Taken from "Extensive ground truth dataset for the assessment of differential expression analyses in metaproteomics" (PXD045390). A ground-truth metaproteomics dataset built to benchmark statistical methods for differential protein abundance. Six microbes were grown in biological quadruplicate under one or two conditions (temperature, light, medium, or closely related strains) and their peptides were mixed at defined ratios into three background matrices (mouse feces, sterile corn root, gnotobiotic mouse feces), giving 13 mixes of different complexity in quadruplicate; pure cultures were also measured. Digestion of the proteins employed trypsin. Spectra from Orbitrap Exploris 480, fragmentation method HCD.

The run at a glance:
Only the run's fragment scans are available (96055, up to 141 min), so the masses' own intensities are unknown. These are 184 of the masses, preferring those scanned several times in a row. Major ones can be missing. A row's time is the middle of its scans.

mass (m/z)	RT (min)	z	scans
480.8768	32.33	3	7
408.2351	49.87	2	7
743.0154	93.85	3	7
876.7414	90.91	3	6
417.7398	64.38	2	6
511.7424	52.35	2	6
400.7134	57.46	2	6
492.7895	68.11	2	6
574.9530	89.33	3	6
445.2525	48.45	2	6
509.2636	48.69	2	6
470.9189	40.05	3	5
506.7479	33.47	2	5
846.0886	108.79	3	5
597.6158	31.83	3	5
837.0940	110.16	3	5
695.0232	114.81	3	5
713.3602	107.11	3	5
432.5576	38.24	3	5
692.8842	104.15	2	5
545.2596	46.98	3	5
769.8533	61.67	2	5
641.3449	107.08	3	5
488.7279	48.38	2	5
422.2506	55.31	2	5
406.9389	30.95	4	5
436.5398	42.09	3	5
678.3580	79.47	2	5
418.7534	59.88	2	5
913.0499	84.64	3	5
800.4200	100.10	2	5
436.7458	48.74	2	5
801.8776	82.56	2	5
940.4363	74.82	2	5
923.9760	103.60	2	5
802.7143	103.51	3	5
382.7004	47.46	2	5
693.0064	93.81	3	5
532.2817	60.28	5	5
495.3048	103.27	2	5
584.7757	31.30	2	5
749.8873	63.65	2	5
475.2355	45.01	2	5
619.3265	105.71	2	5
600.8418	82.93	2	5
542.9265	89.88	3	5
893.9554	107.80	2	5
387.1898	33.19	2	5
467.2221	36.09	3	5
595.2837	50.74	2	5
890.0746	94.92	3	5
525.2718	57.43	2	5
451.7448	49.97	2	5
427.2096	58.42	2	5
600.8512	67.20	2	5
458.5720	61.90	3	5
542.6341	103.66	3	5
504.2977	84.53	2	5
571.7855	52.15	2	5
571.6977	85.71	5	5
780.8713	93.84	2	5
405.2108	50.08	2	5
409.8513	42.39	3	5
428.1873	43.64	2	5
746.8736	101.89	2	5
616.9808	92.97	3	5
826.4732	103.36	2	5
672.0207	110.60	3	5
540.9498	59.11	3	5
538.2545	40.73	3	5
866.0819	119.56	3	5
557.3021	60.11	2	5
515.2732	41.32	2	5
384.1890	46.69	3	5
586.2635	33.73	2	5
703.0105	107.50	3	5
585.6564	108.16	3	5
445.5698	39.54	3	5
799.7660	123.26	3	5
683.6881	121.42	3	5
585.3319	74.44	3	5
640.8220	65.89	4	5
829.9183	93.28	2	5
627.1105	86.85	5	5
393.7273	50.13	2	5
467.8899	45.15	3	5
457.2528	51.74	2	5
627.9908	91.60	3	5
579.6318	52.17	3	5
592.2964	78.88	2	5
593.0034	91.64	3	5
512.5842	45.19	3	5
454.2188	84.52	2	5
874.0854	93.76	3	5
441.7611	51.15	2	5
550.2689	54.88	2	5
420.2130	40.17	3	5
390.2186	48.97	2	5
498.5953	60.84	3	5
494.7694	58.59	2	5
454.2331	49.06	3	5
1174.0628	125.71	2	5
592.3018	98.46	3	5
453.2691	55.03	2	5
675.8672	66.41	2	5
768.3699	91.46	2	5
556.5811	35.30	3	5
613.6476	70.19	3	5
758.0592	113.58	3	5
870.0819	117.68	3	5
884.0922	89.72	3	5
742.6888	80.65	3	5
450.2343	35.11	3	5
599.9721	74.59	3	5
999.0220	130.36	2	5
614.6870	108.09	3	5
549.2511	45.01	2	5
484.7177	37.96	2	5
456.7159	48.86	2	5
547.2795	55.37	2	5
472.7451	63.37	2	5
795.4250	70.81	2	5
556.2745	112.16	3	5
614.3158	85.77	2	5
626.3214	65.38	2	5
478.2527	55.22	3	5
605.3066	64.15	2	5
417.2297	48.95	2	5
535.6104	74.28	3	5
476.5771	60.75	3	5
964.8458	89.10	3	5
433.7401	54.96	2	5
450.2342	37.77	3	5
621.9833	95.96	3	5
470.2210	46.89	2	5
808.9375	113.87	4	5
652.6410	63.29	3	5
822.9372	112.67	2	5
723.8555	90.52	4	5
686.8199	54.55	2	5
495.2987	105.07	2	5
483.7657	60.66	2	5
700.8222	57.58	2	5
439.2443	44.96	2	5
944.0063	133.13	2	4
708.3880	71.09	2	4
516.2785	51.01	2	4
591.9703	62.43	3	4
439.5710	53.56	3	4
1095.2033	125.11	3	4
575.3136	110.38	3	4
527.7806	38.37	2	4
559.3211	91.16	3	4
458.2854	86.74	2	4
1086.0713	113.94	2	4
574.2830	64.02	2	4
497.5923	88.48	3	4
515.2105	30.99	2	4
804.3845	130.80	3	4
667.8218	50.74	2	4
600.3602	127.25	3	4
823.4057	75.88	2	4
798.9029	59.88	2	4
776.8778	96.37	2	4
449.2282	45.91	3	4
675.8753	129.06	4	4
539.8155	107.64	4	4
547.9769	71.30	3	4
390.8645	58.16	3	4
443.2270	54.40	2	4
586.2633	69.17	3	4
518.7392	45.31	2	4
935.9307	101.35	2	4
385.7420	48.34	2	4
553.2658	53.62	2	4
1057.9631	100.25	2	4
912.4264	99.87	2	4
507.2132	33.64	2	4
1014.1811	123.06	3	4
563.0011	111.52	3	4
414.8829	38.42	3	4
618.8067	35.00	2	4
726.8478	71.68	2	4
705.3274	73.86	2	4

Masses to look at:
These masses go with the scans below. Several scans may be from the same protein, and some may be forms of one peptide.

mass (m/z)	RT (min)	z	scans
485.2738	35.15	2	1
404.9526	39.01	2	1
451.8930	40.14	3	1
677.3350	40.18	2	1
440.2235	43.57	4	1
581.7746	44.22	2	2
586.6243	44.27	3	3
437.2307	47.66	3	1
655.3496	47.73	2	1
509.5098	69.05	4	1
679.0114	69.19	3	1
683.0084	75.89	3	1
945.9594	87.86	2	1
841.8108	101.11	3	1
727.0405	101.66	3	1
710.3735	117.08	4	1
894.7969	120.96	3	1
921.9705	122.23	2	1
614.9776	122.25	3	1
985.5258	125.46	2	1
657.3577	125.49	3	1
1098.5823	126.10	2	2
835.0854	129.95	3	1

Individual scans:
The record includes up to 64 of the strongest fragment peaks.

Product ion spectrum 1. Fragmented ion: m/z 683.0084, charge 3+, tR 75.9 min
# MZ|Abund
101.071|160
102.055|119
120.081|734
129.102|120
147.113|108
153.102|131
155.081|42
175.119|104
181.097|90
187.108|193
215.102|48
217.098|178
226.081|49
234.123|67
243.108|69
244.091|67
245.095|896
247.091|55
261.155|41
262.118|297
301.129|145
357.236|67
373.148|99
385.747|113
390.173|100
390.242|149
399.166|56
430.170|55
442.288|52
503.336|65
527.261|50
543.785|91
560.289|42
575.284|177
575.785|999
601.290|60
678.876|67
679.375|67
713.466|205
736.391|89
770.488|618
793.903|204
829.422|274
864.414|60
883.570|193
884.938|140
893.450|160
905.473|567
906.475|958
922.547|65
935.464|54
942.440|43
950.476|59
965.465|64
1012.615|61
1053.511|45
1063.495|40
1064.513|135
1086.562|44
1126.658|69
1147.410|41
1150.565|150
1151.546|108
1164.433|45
Peak annotations: y1 +R at 175.119 | y3 +SK at 390.242 | y6 +PLI at 713.466 | y6^2+ at 357.236 | y7 +G at 770.488 | y7^2+ at 385.747 | y8 +I at 883.570 | y8^2+ at 442.288 | y9 +E at 1012.615 | y10 +N at 1126.658 | y12^2+ +TE at 678.876 | y13^2+ +D at 736.391 | y14^2+ +D at 793.903 | y15^2+ +A at 829.422 | y16^2+ +Q at 893.450 | y17^2+ +N at 950.476 | b2 +FN at 262.118 | b3 +Q at 390.173 | b10 at 1164.433 | y16-NH3^2+ at 884.938 | b2-NH3 at 245.095 | b3-NH3 at 373.148 | b10-NH3 at 1147.410 | a2 at 234.123 | int. GP at 155.081 | int. EN-H2O at 226.081 | int. NQ at 243.108 | int. EN at 244.091 | immonium Q at 101.071 | immonium E at 102.055 | immonium F at 120.081 | y12^2+ isotope at 679.375
Likeliest peptide: FNQADDTENEIGPLISKR
Confidence: 99%
Alternatives: none in contention

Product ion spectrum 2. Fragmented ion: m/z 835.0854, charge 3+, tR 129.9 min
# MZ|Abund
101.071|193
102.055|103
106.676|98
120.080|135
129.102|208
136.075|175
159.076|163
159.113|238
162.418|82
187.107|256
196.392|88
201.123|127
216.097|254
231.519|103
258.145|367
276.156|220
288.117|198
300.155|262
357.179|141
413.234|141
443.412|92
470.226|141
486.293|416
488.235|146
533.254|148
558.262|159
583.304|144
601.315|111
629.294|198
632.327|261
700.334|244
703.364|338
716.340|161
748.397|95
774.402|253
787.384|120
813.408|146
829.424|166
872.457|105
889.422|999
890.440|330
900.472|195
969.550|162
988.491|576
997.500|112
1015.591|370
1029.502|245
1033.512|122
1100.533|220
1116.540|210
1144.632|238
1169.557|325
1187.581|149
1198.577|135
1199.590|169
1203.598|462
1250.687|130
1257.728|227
Peak annotations: y2 +EK at 276.156 | y5 +DAA at 533.254 | y6 +V at 632.327 | y7 +A at 703.364 | y8 +A at 774.402 | y9 +D at 889.422 | y10 +V at 988.491 | y11 +Q at 1116.540 | y12 +S at 1203.598 | b2 +TG at 159.076 | b3 +E at 288.117 | b5 +TV at 488.235 | b6 +L at 601.315 | b7 +D at 716.340 | b8 +L at 829.424 | b9 +A at 900.472 | b10 +E at 1029.502 | b11 +A at 1100.533 | b12 +S at 1187.581 | y1-H2O at 129.102 | y2-H2O at 258.145 | b5-H2O at 470.226 | b6-H2O at 583.304 | b12-H2O at 1169.557 | int. TV at 201.123 | int. SQ at 216.097 | int. DLA at 300.155 | immonium Q at 101.071 | immonium E at 102.055
Likeliest peptide: TGETVLDLAEASLSQVDAAVDAAEK
Confidence: 50%
Alternatives: TGETVIDLAEASLSQVDAAVDAAEK (prob. 50%)
The sequence fits with Ile and with Leu.

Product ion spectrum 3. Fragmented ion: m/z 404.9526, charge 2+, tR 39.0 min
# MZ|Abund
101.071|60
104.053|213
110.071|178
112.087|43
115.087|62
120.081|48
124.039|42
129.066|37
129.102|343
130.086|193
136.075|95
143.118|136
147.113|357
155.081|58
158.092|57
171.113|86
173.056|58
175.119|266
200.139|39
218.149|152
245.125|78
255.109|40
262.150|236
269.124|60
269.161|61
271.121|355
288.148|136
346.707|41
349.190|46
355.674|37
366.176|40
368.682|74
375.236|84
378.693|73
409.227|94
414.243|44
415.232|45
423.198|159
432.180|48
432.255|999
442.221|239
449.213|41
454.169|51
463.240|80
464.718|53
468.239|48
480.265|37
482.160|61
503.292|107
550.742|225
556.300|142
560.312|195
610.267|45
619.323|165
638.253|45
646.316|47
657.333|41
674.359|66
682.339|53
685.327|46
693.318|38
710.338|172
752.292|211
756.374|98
Peak annotations: nothing assigned
Likeliest peptide: not identified
Some peaks fit a peptide that may have been co-isolated: MRPGPNGAGLSR [z=3] - y1 at 175.119 | y2 at 262.150 | b2 at 288.148 | y3 at 375.236 | y4 at 432.255 | b4 at 442.221 | y5 at 503.292 | y6 at 560.312 | y7 at 674.359 | b7 at 710.338

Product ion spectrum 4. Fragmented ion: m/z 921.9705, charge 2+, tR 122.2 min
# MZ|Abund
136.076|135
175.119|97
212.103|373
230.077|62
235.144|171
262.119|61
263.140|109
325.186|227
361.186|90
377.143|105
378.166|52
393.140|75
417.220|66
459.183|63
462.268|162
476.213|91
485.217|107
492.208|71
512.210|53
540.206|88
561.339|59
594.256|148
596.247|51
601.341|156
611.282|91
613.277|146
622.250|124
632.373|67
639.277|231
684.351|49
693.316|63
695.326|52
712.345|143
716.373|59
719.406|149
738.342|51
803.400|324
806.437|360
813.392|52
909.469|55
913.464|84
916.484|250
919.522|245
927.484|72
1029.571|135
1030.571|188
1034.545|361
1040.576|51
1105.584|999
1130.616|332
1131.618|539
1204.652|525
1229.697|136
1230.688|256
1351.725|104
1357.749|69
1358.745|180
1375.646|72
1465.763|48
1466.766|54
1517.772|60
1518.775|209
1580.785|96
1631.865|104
Peak annotations: y1 +R at 175.119 | y4 +SSI at 462.268 | y5 +V at 561.339 | y6 +A at 632.373 | y7 +S at 719.406 | y8 +S at 806.437 | y9 +L at 919.522 | y10 +D at 1034.545 | y11 +A at 1105.584 | y12 +V at 1204.652 | y13 +F at 1351.725 | y14 +N at 1465.763 | y15 +D at 1580.785 | b2 +VY at 263.140 | b3 +D at 378.166 | b4 +N at 492.208 | b5 +F at 639.277 | b6 +V at 738.342 | b5-NH3 at 622.250 | a2 at 235.144 | a5 at 611.282 | int. DN at 230.077 | int. NF at 262.119 | int. NFV at 361.186 | int. DNF at 377.143 | int. YDN at 393.140 | int. DNFV at 476.213 | int. YDNF at 540.206 | immonium Y at 136.076 | y14 isotope at 1466.766
Likeliest peptide: VYDNFVADLSSAVSSIR
Confidence: 99%
Alternatives: none in contention

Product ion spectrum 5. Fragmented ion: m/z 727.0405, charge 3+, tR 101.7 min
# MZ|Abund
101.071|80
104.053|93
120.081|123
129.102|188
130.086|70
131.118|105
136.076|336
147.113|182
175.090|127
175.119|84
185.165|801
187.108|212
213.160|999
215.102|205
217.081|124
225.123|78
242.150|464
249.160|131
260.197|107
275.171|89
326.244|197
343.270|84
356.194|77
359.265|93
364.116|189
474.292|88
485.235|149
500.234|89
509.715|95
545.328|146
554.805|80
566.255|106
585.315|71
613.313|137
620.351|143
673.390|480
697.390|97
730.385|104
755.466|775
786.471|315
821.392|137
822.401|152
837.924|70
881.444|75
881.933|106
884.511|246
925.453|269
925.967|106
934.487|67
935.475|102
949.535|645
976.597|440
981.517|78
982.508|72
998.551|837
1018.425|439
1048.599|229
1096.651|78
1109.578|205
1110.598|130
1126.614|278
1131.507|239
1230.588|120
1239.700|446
Peak annotations: nothing assigned
Likeliest peptide: no peptide assigned
Some peaks fit a peptide that may have been co-isolated: IVLQNEPIADVLK [z=2] - y1 at 147.113 | b2 at 213.160 | y2 at 260.197 | b3 at 326.244 | y3 at 359.265 | y4 at 474.292 | y5 at 545.328 | b6 at 697.390 | y7 at 755.466 | y8 at 884.511 | y9 at 998.551 | y10 at 1126.614 | y11 at 1239.700

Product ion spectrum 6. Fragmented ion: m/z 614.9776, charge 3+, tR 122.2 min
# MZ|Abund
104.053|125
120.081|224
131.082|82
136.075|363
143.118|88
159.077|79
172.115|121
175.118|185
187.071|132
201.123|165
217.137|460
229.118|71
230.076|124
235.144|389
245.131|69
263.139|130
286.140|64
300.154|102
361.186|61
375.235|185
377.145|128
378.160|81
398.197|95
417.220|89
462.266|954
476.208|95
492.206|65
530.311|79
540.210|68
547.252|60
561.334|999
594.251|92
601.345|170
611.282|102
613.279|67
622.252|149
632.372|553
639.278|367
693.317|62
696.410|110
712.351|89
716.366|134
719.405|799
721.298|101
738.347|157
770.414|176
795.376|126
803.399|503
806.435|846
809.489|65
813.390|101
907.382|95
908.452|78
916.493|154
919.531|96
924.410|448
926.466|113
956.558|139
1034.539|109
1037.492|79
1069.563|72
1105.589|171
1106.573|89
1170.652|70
Same neutral mass as scan 4, in a different charge state and at about the same time. Recurring here: that scan's y1, y4, y5, y6, y7, y8, y10 and y11.
Peak annotations: y1 +R at 175.118 | y3 +SI at 375.235 | y4 +S at 462.266 | y5 +V at 561.334 | y6 +A at 632.372 | y7 +S at 719.405 | y8 +S at 806.435 | y10 +DL at 1034.539 | y11 +A at 1105.589 | b2 +VY at 263.139 | b4 +DN at 492.206 | b5 +F at 639.278 | b6 +V at 738.347 | b8 +AD at 924.410 | b9 +L at 1037.492 | b2-H2O at 245.131 | b5-NH3 at 622.252 | b8-NH3 at 907.382 | a2 at 235.144 | a5 at 611.282 | int. SA-CO at 131.082 | int. SA at 159.077 | int. AD at 187.071 | int. LS at 201.123 | int. DL at 229.118 | int. DN at 230.076 | int. VAD at 286.140 | int. ADL at 300.154 | int. NFV at 361.186 | int. DNF at 377.145 | int. YDNF at 540.210 | immonium F at 120.081 | immonium Y at 136.075
Likeliest peptide: VYDNFVADLSSAVSSIR
Confidence: 99%
Alternatives: none in contention

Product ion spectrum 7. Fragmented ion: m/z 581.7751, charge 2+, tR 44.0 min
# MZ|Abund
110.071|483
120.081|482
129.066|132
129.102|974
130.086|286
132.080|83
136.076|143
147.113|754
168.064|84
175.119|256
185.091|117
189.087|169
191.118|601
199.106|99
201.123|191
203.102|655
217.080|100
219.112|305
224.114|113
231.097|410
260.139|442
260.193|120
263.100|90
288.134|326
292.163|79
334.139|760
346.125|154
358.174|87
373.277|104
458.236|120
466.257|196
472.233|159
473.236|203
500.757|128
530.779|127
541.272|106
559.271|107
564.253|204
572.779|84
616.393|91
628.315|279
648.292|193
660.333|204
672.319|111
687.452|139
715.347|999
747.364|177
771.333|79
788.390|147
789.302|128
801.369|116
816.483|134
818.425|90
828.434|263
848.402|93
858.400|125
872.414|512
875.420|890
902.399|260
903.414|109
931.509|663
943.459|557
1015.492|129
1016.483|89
Peak annotations: y1 +R at 175.119 | y4 +PGE at 458.236 | y6 +TT at 660.333 | y7 +Q at 788.390 | y8 +S at 875.420 | b2 +TW at 288.134 | y5-H2O at 541.272 | y8-NH3 at 858.400 | a2 at 260.139
Likeliest peptide: TWSQTTPGER
Confidence: 85%
Alternatives: another sequence or form (prob. 15%)
Further peaks fit a co-eluting peptide: TEDEAKDIIK [z=2] - y1 at 147.113 | b2 at 231.097 | b3 at 346.125 | y7 at 816.483 | y8 at 931.509 | b9 at 1015.492

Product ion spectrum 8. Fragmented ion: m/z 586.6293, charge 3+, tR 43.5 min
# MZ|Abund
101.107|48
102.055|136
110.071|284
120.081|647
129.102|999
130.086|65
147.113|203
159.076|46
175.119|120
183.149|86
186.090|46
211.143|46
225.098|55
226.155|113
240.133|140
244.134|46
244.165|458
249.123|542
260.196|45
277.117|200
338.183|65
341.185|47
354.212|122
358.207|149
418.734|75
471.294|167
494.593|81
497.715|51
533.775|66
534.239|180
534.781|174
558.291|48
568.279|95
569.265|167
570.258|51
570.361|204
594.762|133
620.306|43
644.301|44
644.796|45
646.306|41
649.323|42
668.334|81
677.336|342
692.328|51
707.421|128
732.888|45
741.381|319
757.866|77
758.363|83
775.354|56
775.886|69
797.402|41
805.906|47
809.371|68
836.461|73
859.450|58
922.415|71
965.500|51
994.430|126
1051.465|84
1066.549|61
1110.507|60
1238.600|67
Peak annotations: y1 +K at 147.113 | y2 +P at 244.165 | y3 +N at 358.207 | y4 +L at 471.294 | y5 +V at 570.361 | y6 +H at 707.421 | y6^2+ at 354.212 | y7 +E at 836.461 | y7^2+ at 418.734 | y8 +E at 965.500 | y9 +T at 1066.549 | y9^2+ at 533.775 | y12^2+ +GTE at 677.336 | y13^2+ +K at 741.381 | y13^3+ at 494.593 | y14^2+ +E at 805.906 | b2 +FE at 277.117 | b6 at 692.328 | b8 +TE at 922.415 | b9 +E at 1051.465 | b10^2+ +H at 594.762 | b11^2+ +V at 644.301 | b13^2+ +LN at 757.866 | y1-H2O at 129.102 | y1-NH3 at 130.086 | y2-H2O at 226.155 | y3-NH3 at 341.185 | y12-H2O^2+ at 668.334 | y14-NH3^2+ at 797.402 | b7-H2O at 775.354 | a2 at 249.123 | int. GT at 159.076 | immonium K at 101.107 | immonium E at 102.055 | immonium H at 110.071 | immonium F at 120.081 | b13^2+ isotope at 758.363
Likeliest peptide: FEKGTETEEHVLNPK
Confidence: 99%
Alternatives: none in contention

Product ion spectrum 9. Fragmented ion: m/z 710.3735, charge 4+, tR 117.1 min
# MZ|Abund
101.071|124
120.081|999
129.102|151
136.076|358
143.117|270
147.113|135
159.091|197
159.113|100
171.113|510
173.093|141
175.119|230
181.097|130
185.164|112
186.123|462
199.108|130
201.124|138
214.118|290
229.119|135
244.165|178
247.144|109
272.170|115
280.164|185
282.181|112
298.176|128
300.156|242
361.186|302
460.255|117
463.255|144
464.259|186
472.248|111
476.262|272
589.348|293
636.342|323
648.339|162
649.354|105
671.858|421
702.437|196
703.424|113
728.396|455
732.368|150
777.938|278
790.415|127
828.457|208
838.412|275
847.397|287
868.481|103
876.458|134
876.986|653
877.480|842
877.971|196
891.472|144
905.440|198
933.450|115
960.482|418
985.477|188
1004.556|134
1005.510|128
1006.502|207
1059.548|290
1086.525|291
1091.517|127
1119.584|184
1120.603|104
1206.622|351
Peak annotations: y1 +R at 175.119 | y11^2+ at 636.342 | y12^2+ +A at 671.858 | y13^2+ +I at 728.396 | y14^2+ +V at 777.938 | y15^2+ +T at 828.457 | y16^2+ +P at 876.986 | b8 at 838.412 | b9 +F at 985.477 | b10 +T at 1086.525 | y16-NH3^2+ at 868.481 | a2 at 159.113 | int. PTV-H2O at 280.164 | int. PTV at 298.176 | int. TPT at 300.156 | immonium Q at 101.071 | immonium F at 120.081 | y16^2+ isotope at 877.480
Likeliest peptide: VSGDKGFFFTPTVIAGALQDDEIVRR
Confidence: 90%
Alternatives: none in contention
Further peaks fit a co-eluting peptide: NVFVLDGGLDGWK [z=2] - y1 at 147.113 | b2 at 214.118 | b3 at 361.186 | b4 at 460.255 | y7 at 732.368 | y8 at 847.397 | y9 at 960.482 | y10 at 1059.548 | y11 at 1206.622

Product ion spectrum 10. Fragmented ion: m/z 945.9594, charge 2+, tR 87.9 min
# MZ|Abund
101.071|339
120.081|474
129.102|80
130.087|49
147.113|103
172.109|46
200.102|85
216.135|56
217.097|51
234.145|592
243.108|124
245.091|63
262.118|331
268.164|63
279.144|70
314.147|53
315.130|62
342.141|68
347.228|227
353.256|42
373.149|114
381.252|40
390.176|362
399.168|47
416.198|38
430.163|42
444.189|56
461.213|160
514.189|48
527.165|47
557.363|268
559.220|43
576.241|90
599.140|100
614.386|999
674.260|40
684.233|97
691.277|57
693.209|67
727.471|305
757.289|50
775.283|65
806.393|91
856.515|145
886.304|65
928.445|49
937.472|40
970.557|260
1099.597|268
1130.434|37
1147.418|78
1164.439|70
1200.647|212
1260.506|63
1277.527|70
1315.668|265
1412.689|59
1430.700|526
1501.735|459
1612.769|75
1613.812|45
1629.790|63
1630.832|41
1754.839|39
Relative to scan 1, this peptide measures about 156.10 Da lighter. Shared peaks include that scan's b2, b3 and b10. Moved by the same mass: that scan's y3 to 234.145 (y2 here), y6 to 557.363 (y5 here), y7 to 614.386 (y6 here), y8 to 727.471 (y7 here), y9 to 856.515 (y8 here).
Peak annotations: y1 +K at 147.113 | y2 +S at 234.145 | y3 +I at 347.228 | y5 +PL at 557.363 | y6 +G at 614.386 | y7 +I at 727.471 | y8 +E at 856.515 | y9 +N at 970.557 | y10 +E at 1099.597 | y11 +T at 1200.647 | y12 +D at 1315.668 | y13 +D at 1430.700 | y14 +A at 1501.735 | y15 +Q at 1629.790 | b2 +FN at 262.118 | b3 +Q at 390.176 | b4 +A at 461.213 | b5 +D at 576.241 | b10 at 1164.439 | b11 +I at 1277.527 | y1-H2O at 129.102 | y1-NH3 at 130.087 | y2-H2O at 216.135 | y13-H2O at 1412.689 | y15-NH3 at 1612.769 | y15-H2O^2+ at 806.393 | b2-NH3 at 245.091 | b3-NH3 at 373.149 | b4-NH3 at 444.189 | b5-NH3 at 559.220 | b7-NH3 at 775.283 | b10-NH3 at 1147.418 | b11-NH3 at 1260.506 | int. QA-CO at 172.109 | int. QA at 200.102 | int. NQ at 243.108 | int. IGP at 268.164 | int. NQA at 314.147 | int. QAD at 315.130 | int. IGPL at 381.252 | immonium Q at 101.071 | immonium F at 120.081
Likeliest peptide: FNQADDTENEIGPLISK
Confidence: 99%
Alternatives: none in contention

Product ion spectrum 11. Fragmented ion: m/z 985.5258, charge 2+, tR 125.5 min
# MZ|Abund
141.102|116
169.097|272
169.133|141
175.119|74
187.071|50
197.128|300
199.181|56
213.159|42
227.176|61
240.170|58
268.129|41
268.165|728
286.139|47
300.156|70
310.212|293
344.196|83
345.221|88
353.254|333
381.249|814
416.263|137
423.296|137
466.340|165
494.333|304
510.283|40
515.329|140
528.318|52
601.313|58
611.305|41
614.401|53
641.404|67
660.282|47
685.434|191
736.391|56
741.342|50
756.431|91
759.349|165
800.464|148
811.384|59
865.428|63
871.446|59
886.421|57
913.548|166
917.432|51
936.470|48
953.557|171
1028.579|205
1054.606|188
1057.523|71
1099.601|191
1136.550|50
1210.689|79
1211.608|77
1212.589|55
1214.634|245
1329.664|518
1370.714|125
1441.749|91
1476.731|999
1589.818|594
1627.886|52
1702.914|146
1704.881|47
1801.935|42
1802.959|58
Peak annotations: y1 +R at 175.119 | y3 +GI at 345.221 | y4 +A at 416.263 | y5 +V at 515.329 | y6 +V at 614.401 | y7 +A at 685.434 | y8 +D at 800.464 | y9 +I at 913.548 | y10 +D at 1028.579 | y11 +A at 1099.601 | y12 +D at 1214.634 | y13 +D at 1329.664 | y14 +F at 1476.731 | y15 +I at 1589.818 | y16 +I at 1702.914 | b2 +AP at 169.097 | b3 +V at 268.165 | b4 +I at 381.249 | b5 +I at 494.333 | b6 +F at 641.404 | b7 +D at 756.431 | b8 +D at 871.446 | b10 +AD at 1057.523 | a2 at 141.102 | a3 at 240.170 | a4 at 353.254 | a5 at 466.340 | int. PV-CO at 169.133 | int. DA at 187.071 | int. PV at 197.128 | int. II-CO at 199.181 | int. VI at 213.159 | int. II at 227.176 | int. ADI at 300.156 | int. PVI at 310.212 | int. PVII at 423.296
Likeliest peptide: APVIIFDDADIDAVVAGIR
Confidence: 90%
Alternatives: none in contention
Further peaks fit a co-eluting peptide: DLGASSEVPVEPALEEAAEG [z=2] - b3 at 286.139 | b7 at 660.282 | b8 at 759.349 | y9 at 886.421

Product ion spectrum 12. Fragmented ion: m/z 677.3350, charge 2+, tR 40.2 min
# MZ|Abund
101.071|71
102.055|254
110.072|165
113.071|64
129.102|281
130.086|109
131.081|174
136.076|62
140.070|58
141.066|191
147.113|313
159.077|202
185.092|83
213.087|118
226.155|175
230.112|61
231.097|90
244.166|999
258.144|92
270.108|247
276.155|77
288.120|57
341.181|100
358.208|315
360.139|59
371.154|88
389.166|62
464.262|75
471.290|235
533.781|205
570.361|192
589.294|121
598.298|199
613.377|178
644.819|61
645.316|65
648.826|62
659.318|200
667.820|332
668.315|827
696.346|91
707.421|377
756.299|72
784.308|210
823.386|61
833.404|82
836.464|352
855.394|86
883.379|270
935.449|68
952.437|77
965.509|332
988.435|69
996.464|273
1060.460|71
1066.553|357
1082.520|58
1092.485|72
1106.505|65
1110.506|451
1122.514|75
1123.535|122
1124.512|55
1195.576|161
Relative to scan 8, the neutral mass is about 404.21 Da lighter. Recurring here: that scan's y3, y4, y5, y6, y7, y8, y9 and y9^2+. Shifted by that mass: scan 8's b6 to 288.120 (b3 here).
Peak annotations: y1 +K at 147.113 | y2 +P at 244.166 | y3 +N at 358.208 | y4 +L at 471.290 | y5 +V at 570.361 | y6 +H at 707.421 | y7 +E at 836.464 | y8 +E at 965.509 | y9 +T at 1066.553 | y9^2+ at 533.781 | y10^2+ +E at 598.298 | y11^2+ +T at 648.826 | b2 +GT at 159.077 | b3 +E at 288.120 | b4 +T at 389.166 | b7 +EEH at 784.308 | b8 +V at 883.379 | b9 +L at 996.464 | b10 +N at 1110.506 | y1-H2O at 129.102 | y1-NH3 at 130.086 | y2-H2O at 226.155 | y3-NH3 at 341.181 | y10-H2O^2+ at 589.294 | b2-H2O at 141.066 | b3-H2O at 270.108 | b4-H2O at 371.154 | b10-H2O at 1092.485 | a2 at 131.081 | int. TE-H2O at 213.087 | int. TE at 231.097 | int. ETE at 360.139 | int. HVLN at 464.262 | immonium E at 102.055 | immonium H at 110.072
Likeliest peptide: GTETEEHVLNPK
Confidence: 99%
Alternatives: none in contention

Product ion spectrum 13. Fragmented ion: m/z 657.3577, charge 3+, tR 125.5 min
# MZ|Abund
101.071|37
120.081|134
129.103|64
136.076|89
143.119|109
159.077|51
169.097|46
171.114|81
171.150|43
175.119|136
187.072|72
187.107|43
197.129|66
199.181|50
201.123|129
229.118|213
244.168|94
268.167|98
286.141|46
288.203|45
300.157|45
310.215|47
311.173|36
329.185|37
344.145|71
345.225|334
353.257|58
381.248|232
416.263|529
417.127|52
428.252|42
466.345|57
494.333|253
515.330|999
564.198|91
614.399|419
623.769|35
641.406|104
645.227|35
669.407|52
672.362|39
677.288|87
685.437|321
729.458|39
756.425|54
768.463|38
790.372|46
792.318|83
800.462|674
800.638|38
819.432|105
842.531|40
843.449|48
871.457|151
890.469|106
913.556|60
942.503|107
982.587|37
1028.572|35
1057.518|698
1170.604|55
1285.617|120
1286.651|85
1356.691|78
Same neutral mass as scan 11, in a different charge state and at about the same time. Recurring here: that scan's y3, y4, y5, y6, y7, y8, y9 and y10.
Peak annotations: y1 +R at 175.119 | y2 +I at 288.203 | y3 +G at 345.225 | y4 +A at 416.263 | y5 +V at 515.330 | y6 +V at 614.399 | y7 +A at 685.437 | y8 +D at 800.462 | y9 +I at 913.556 | y10 +D at 1028.572 | b2 +AP at 169.097 | b3 +V at 268.167 | b4 +I at 381.248 | b5 +I at 494.333 | b6 +F at 641.406 | b7 +D at 756.425 | b8 +D at 871.457 | b9 +A at 942.503 | b10 +D at 1057.518 | b11 +I at 1170.604 | b12 +D at 1285.617 | y16-NH3^2+ at 843.449 | a4 at 353.257 | int. AV-CO at 143.119 | int. DA-CO at 159.077 | int. AV at 171.114 | int. DA at 187.072 | int. PV at 197.129 | int. DI-CO at 201.123 | int. DI at 229.118 | int. DAV at 286.141 | int. ADI at 300.157 | int. PVI at 310.215 | int. DID at 344.145 | int. DDAD at 417.127 | immonium F at 120.081
Likeliest peptide: APVIIFDDADIDAVVAGIR
Confidence: 99%
Alternatives: none in contention

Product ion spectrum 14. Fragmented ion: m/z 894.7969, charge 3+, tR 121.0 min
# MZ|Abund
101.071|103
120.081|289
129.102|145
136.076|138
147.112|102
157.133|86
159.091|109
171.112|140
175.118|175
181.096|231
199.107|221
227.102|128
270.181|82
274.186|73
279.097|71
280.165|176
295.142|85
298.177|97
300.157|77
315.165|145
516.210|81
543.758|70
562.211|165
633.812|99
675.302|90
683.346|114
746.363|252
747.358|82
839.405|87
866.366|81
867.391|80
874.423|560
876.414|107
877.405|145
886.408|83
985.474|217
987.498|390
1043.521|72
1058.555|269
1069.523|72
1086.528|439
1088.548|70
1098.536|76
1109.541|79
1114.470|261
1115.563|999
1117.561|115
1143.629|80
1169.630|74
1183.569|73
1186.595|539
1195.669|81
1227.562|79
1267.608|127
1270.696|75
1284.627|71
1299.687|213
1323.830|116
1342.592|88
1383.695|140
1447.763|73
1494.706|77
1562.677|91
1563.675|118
Relative to scan 9, the neutral mass is about 156.10 Da lighter. Recurring here: scan 9's b9, b10 and y1.
Peak annotations: y1 +R at 175.118 | y2 +V at 274.186 | y6 at 746.363 | y7 +Q at 874.423 | y8 +L at 987.498 | y9 +A at 1058.555 | y10 +G at 1115.563 | y11 +A at 1186.595 | y12 +I at 1299.687 | b9 at 985.474 | b10 +T at 1086.528 | b10^2+ at 543.758 | b11 +P at 1183.569 | b12 +T at 1284.627 | b13 +V at 1383.695 | y10-NH3 at 1098.536 | b12-NH3 at 1267.608 | b12-H2O^2+ at 633.812 | b13-H2O^2+ at 683.346 | int. TP-CO at 171.112 | int. TP-H2O at 181.096 | int. TP at 199.107 | int. PTV-H2O at 280.165 | int. FF at 295.142 | int. PTV at 298.177 | immonium Q at 101.071 | immonium F at 120.081
Likeliest peptide: VSGDKGFFFTPTVIAGALQDDEIVR
Confidence: 99%
Alternatives: none in contention

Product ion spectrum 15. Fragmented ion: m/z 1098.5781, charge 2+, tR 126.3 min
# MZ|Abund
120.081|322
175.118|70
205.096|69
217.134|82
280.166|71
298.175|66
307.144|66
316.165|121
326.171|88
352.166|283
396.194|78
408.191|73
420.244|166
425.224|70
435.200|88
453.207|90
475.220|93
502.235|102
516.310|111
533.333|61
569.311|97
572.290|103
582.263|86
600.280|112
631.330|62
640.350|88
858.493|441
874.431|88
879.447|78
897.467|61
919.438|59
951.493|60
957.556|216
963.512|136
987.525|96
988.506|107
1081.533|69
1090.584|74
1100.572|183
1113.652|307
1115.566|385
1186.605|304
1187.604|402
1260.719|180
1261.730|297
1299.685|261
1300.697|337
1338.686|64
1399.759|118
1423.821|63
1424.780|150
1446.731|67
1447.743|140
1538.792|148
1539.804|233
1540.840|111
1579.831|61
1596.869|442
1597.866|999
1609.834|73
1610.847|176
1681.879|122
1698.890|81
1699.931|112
Compared with scan 14, the neutral mass is about 486.23 Da lighter. Shared peaks include that scan's y1, y7, y10, y11 and y12. Shifted by that mass: that scan's b13 to 897.467 (b8 here).
Peak annotations: y1 +R at 175.118 | y4 +EIV at 516.310 | y5 +D at 631.330 | y7 +QD at 874.431 | y8 +L at 987.525 | y10 +GA at 1115.566 | y11 +A at 1186.605 | y12 +I at 1299.685 | y15 +PTV at 1596.869 | b2 +GF at 205.096 | b3 +F at 352.166 | b5 +FT at 600.280 | b8 +PTV at 897.467 | y15-NH3 at 1579.831 | b5-H2O at 582.263 | b8-H2O at 879.447 | int. PTV-H2O at 280.166 | int. PTV at 298.175 | int. FFT at 396.194 | immonium F at 120.081 | y11 isotope at 1187.604 | y12 isotope at 1300.697
Likeliest peptide: GFFFTPTVIAGALQDDEIVR
Confidence: 90%
Alternatives: none in contention
Further peaks fit a co-eluting peptide: LGTPFAADYFGVVPDLITTAK [z=2] - y4 at 420.244 | y8 at 858.493 | y9 at 957.556 | y11 at 1113.652 | y12 at 1260.719 | y15 at 1609.834

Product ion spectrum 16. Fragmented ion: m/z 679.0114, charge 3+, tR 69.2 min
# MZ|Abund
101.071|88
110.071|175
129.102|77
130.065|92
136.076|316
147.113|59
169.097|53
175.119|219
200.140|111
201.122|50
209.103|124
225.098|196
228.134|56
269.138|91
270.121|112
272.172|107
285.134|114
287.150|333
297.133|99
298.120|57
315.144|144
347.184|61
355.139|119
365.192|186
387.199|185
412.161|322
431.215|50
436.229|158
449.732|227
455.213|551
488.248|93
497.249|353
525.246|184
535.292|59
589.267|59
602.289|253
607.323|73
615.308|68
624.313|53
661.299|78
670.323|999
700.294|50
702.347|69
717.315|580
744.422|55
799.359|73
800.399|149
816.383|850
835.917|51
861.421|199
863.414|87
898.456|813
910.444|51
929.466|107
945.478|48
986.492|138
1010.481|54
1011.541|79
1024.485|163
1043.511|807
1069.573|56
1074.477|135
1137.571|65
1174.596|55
Peak annotations: y1 +R at 175.119 | y5 at 607.323 | y8 +PGH at 898.456 | y8^2+ at 449.732 | y9 +L at 1011.541 | y10 +Y at 1174.596 | y15^2+ at 800.399 | y16^2+ +A at 835.917 | b2 +NL at 228.134 | b3 +H at 365.192 | b4 +A at 436.229 | b9 at 861.421 | b9^2+ at 431.215 | b10 +Y at 1024.485 | b11 +L at 1137.571 | b3-H2O at 347.184 | a2 at 200.140 | immonium H at 110.071 | immonium Y at 136.076
Likeliest peptide: NLHAPAAGEYLPGHTSMIR
Confidence: 90%
Alternatives: none in contention
Further peaks fit a co-eluting peptide: QWGGIVDNTPDR [z=2] - b2 at 315.144 | y3 at 387.199 | y4 at 488.248 | y5 at 602.289 | y6 at 717.315 | y7 at 816.383 | y8 at 929.466 | y9 at 986.492 | y10 at 1043.511

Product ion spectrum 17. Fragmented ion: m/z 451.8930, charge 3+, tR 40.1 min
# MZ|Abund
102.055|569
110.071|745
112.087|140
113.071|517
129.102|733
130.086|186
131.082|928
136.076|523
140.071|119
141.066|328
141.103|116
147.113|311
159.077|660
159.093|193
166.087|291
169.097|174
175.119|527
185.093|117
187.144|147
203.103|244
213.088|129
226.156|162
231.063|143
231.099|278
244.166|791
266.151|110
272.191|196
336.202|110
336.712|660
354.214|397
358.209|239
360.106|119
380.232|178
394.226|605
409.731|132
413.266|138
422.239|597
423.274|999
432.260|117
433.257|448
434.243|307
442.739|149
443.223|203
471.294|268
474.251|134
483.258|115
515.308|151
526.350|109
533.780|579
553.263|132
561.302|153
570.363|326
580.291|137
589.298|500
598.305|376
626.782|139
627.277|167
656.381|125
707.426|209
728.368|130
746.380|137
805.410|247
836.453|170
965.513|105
Same neutral mass as scan 12, at another charge and at about the same time. Shared peaks include that scan's y2, y3, y4, y5, y6, y8, y9^2+ and y10^2+.
Peak annotations: y1 +K at 147.113 | y2 +P at 244.166 | y3 +N at 358.209 | y4 +L at 471.294 | y5 +V at 570.363 | y6 +H at 707.426 | y6^2+ at 354.214 | y8 +EE at 965.513 | y8^2+ at 483.258 | y9^2+ +T at 533.780 | y10^2+ +E at 598.305 | b2 +GT at 159.077 | y1-H2O at 129.102 | y1-NH3 at 130.086 | y2-H2O at 226.156 | y7-H2O^2+ at 409.731 | y8-H2O^2+ at 474.251 | y10-H2O^2+ at 589.298 | b2-H2O at 141.066 | a2 at 131.082 | immonium E at 102.055 | immonium H at 110.071
Likeliest peptide: GTETEEHVLNPK
Confidence: 99%
Alternatives: none in contention

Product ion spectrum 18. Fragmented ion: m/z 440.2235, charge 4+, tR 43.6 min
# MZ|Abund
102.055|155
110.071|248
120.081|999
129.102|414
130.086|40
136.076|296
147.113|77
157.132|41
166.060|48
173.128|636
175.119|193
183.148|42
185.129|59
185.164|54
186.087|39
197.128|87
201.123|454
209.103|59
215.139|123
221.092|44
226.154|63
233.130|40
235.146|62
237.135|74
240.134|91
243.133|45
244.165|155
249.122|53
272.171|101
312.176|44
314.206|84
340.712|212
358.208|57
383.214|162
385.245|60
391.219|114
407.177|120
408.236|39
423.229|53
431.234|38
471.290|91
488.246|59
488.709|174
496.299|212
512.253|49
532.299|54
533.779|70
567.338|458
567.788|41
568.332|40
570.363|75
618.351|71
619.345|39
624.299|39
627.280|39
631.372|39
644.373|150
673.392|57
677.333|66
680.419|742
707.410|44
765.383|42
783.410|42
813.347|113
The same neutral mass as scan 8, in a different charge state and at about the same time. Recurring here: that scan's y1, y2, y3, y4, y5, y9^2+ and y12^2+.
Peak annotations: y1 +K at 147.113 | y2 +P at 244.165 | y3 +N at 358.208 | y4 +L at 471.290 | y5 +V at 570.363 | y9^2+ at 533.779 | y12^2+ +GTE at 677.333 | y1-H2O at 129.102 | y1-NH3 at 130.086 | y2-H2O at 226.154 | a2 at 249.122 | immonium E at 102.055 | immonium H at 110.071 | immonium F at 120.081
Likeliest peptide: FEKGTETEEHVLNPK
Confidence: 99%
Alternatives: none in contention

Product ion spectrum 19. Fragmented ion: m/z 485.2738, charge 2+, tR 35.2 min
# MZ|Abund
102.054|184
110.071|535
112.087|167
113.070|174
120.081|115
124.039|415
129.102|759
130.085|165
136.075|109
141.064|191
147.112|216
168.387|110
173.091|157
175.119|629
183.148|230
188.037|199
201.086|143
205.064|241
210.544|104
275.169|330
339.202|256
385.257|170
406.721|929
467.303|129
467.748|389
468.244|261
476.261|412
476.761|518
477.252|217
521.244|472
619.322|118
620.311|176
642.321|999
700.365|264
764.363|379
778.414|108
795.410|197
Peak annotations: nothing assigned
Likeliest peptide: no peptide assigned

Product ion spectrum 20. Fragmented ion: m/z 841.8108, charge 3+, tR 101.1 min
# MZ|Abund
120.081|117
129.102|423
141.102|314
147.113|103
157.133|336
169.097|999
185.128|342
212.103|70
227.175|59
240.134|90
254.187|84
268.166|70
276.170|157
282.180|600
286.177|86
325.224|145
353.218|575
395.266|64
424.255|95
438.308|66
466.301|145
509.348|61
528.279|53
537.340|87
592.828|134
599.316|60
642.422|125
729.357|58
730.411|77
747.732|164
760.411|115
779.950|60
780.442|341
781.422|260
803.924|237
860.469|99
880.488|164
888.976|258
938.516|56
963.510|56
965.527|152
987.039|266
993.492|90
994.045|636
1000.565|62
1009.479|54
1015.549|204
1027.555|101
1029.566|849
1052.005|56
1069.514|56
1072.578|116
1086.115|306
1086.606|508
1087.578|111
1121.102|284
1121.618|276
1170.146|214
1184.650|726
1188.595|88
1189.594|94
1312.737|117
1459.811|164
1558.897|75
Peak annotations: y1 +K at 147.113 | y6 at 642.422 | y9 +EQT at 1000.565 | y11 +PS at 1184.650 | y11^2+ at 592.828 | y12 +K at 1312.737 | y13 +F at 1459.811 | y13^2+ at 730.411 | y14 +V at 1558.897 | y14^2+ at 779.950 | y19^2+ at 994.045 | y20^2+ +A at 1029.566 | y21^2+ +I at 1086.115 | y22^2+ +A at 1121.618 | y23^2+ +P at 1170.146 | b2 +LA at 185.128 | b3 +P at 282.180 | b4 +A at 353.218 | b5 +I at 466.301 | b6 +A at 537.340 | b11 at 965.527 | y1-H2O at 129.102 | a2 at 157.133 | a3 at 254.187 | a4 at 325.224 | a5 at 438.308 | a6 at 509.348 | int. AP-CO at 141.102 | int. AP at 169.097 | int. APA at 240.134 | int. LTA-H2O at 268.166 | int. FK at 276.170 | int. LTA at 286.177 | immonium F at 120.081
Likeliest peptide: LAPAIAGGNTVVFKPSEQTPLTALK
Confidence: 99%
Alternatives: none in contention

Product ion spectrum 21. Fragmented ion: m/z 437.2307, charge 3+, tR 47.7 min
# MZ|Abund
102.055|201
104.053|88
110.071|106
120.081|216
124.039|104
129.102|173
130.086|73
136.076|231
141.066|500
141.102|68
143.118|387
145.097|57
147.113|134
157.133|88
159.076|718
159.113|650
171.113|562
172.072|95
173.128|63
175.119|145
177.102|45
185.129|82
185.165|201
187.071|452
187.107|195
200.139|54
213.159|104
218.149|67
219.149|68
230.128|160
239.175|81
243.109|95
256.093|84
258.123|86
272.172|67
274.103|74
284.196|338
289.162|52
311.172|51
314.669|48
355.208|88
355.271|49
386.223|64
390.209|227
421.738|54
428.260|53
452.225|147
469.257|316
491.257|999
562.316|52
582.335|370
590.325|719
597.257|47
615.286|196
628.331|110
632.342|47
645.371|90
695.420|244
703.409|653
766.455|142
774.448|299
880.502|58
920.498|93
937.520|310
Peak annotations: y1 +K at 147.113 | y2 +A at 218.149 | y3 +H at 355.208 | y4 +N at 469.257 | y5 +I at 582.335 | y6 +L at 695.420 | y7 +A at 766.455 | y8 +N at 880.502 | y9 +G at 937.520 | y11^2+ +SV at 562.316 | b2 +GE at 187.071 | b3 +S at 274.103 | y1-H2O at 129.102 | y1-NH3 at 130.086 | y2-H2O at 200.139 | y4-NH3 at 452.225 | y9-NH3 at 920.498 | b3-H2O at 256.093 | b7-H2O at 597.257 | a2 at 159.076 | int. GNA at 243.109 | immonium E at 102.055 | immonium H at 110.071
Likeliest peptide: GESVGNALINHAK
Confidence: 90%
Alternatives: none in contention

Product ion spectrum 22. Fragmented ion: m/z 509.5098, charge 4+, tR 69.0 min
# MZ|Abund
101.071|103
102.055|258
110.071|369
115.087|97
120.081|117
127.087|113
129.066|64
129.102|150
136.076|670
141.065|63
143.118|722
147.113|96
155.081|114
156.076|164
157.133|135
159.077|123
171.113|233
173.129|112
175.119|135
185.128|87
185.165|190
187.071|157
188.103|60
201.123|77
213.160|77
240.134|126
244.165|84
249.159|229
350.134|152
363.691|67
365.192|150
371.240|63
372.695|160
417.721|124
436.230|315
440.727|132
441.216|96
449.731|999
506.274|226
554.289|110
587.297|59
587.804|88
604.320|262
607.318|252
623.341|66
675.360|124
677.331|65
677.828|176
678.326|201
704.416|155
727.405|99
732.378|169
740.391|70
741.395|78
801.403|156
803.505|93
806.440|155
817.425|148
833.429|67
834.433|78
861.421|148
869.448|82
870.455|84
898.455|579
The same neutral mass as scan 16, at another charge and at about the same time. Shared peaks include that scan's b3, b4, b9, y1, y5, y8 and y8^2+.
Peak annotations: y1 +R at 175.119 | y4 +SMI at 506.274 | y5 +T at 607.318 | y6^2+ +H at 372.695 | y7 +G at 801.403 | y8 +P at 898.455 | y8^2+ at 449.731 | y10^2+ +YL at 587.804 | b3 +NLH at 365.192 | b4 +A at 436.230 | b6 +PA at 604.320 | b7 +A at 675.360 | b8 +G at 732.378 | b9 +E at 861.421 | y6-H2O^2+ at 363.691 | y8-H2O^2+ at 440.727 | y8-NH3^2+ at 441.216 | b6-NH3 at 587.297 | a9 at 833.429 | int. AG-CO at 101.071 | int. PG-CO at 127.087 | int. AG at 129.066 | int. PG at 155.081 | int. GE-CO at 159.077 | int. GE at 187.071 | int. APA at 240.134 | int. GEY at 350.134 | immonium E at 102.055 | immonium H at 110.071 | immonium Y at 136.076
Likeliest peptide: NLHAPAAGEYLPGHTSMIR
Confidence: 99%
Alternatives: none in contention

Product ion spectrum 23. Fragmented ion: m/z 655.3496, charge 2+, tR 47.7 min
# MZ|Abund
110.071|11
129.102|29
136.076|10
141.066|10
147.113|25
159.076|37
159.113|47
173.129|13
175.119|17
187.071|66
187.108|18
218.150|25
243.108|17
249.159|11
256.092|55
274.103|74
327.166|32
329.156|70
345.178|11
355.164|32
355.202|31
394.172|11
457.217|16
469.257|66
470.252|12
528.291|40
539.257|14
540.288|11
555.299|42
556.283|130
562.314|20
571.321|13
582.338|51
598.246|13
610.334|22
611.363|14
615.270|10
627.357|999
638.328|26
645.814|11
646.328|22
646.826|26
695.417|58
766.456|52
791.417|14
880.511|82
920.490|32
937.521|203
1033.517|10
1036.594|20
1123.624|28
The same neutral mass as scan 21, in a different charge state and at about the same time. Recurring here: that scan's y3, y4, y5, y6, y7, y8, y9 and y11^2+.
Peak annotations: y1 +K at 147.113 | y2 +A at 218.150 | y3 +H at 355.202 | y4 +N at 469.257 | y5 +I at 582.338 | y6 +L at 695.417 | y7 +A at 766.456 | y8 +N at 880.511 | y9 +G at 937.521 | y10 +V at 1036.594 | y11 +S at 1123.624 | y11^2+ at 562.314 | b2 +GE at 187.071 | b3 +S at 274.103 | b7 at 615.270 | y1-H2O at 129.102 | y9-NH3 at 920.490 | b3-H2O at 256.092 | b4-H2O at 355.164 | b7-NH3 at 598.246 | a2 at 159.076 | prec-NH3^2+ at 646.826 | int. GNA at 243.108 | immonium H at 110.071
Likeliest peptide: GESVGNALINHAK
Confidence: 99%
Alternatives: none in contention

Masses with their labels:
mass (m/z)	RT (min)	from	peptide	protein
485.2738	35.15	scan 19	unknown	-
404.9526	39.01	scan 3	unknown	-
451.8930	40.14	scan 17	GTETEEHVLNPK	Succinatesemialdehyde dehydrogenase (Q1MBK0)
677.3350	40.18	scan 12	GTETEEHVLNPK	Succinatesemialdehyde dehydrogenase (Q1MBK0)
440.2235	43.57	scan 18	FEKGTETEEHVLNPK	Succinatesemialdehyde dehydrogenase (Q1MBK0)
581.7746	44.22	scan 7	TWSQTTPGER	Succinatesemialdehyde dehydrogenase (Q1MBK0)
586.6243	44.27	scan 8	FEKGTETEEHVLNPK	Succinatesemialdehyde dehydrogenase (Q1MBK0)
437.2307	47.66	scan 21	GESVGNALINHAK	Succinatesemialdehyde dehydrogenase (Q1MBK0)
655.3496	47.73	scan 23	GESVGNALINHAK	Succinatesemialdehyde dehydrogenase (Q1MBK0)
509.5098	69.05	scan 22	NLHAPAAGEYLPGHTSMIR	Succinatesemialdehyde dehydrogenase (Q1MBK0)
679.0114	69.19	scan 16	NLHAPAAGEYLPGHTSMIR	Succinatesemialdehyde dehydrogenase (Q1MBK0)
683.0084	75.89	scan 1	FNQADDTENEIGPLISKR	Succinatesemialdehyde dehydrogenase (Q1MBK0)
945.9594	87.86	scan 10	FNQADDTENEIGPLISK	Succinatesemialdehyde dehydrogenase (Q1MBK0)
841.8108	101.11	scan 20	LAPAIAGGNTVVFKPSEQTPLTALK	Succinatesemialdehyde dehydrogenase (Q1MBK0)
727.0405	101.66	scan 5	unknown	-
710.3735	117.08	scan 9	VSGDKGFFFTPTVIAGALQDDEIVRR	Succinatesemialdehyde dehydrogenase (Q1MBK0)
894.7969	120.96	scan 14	VSGDKGFFFTPTVIAGALQDDEIVR	Succinatesemialdehyde dehydrogenase (Q1MBK0)
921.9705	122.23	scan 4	VYDNFVADLSSAVSSIR	Succinatesemialdehyde dehydrogenase (Q1MBK0)
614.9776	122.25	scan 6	VYDNFVADLSSAVSSIR	Succinatesemialdehyde dehydrogenase (Q1MBK0)
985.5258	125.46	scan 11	APVIIFDDADIDAVVAGIR	Succinatesemialdehyde dehydrogenase (Q1MBK0)
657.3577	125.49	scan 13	APVIIFDDADIDAVVAGIR	Succinatesemialdehyde dehydrogenase (Q1MBK0)
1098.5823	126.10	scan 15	GFFFTPTVIAGALQDDEIVR	Succinatesemialdehyde dehydrogenase (Q1MBK0)
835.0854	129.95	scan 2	TGETVLDLAEASLSQVDAAVDAAEK (I or L uncertain)	Succinatesemialdehyde dehydrogenase (Q1MBK0)

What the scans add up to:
- Scans 1, 2, 4, 6, 7, 8, 9, 10, 11, 12, 13, 14, 15, 16, 17, 18, 20, 21, 22 and 23: 14 peptides of Succinatesemialdehyde dehydrogenase (RL4194, Q1MBK0, Rhizobium johnstonii). These scans cover residues 11-50, 54-63, 117-135, 159-183, 204-216, 251-269, 292-326 and 352-377 of its 475 residues.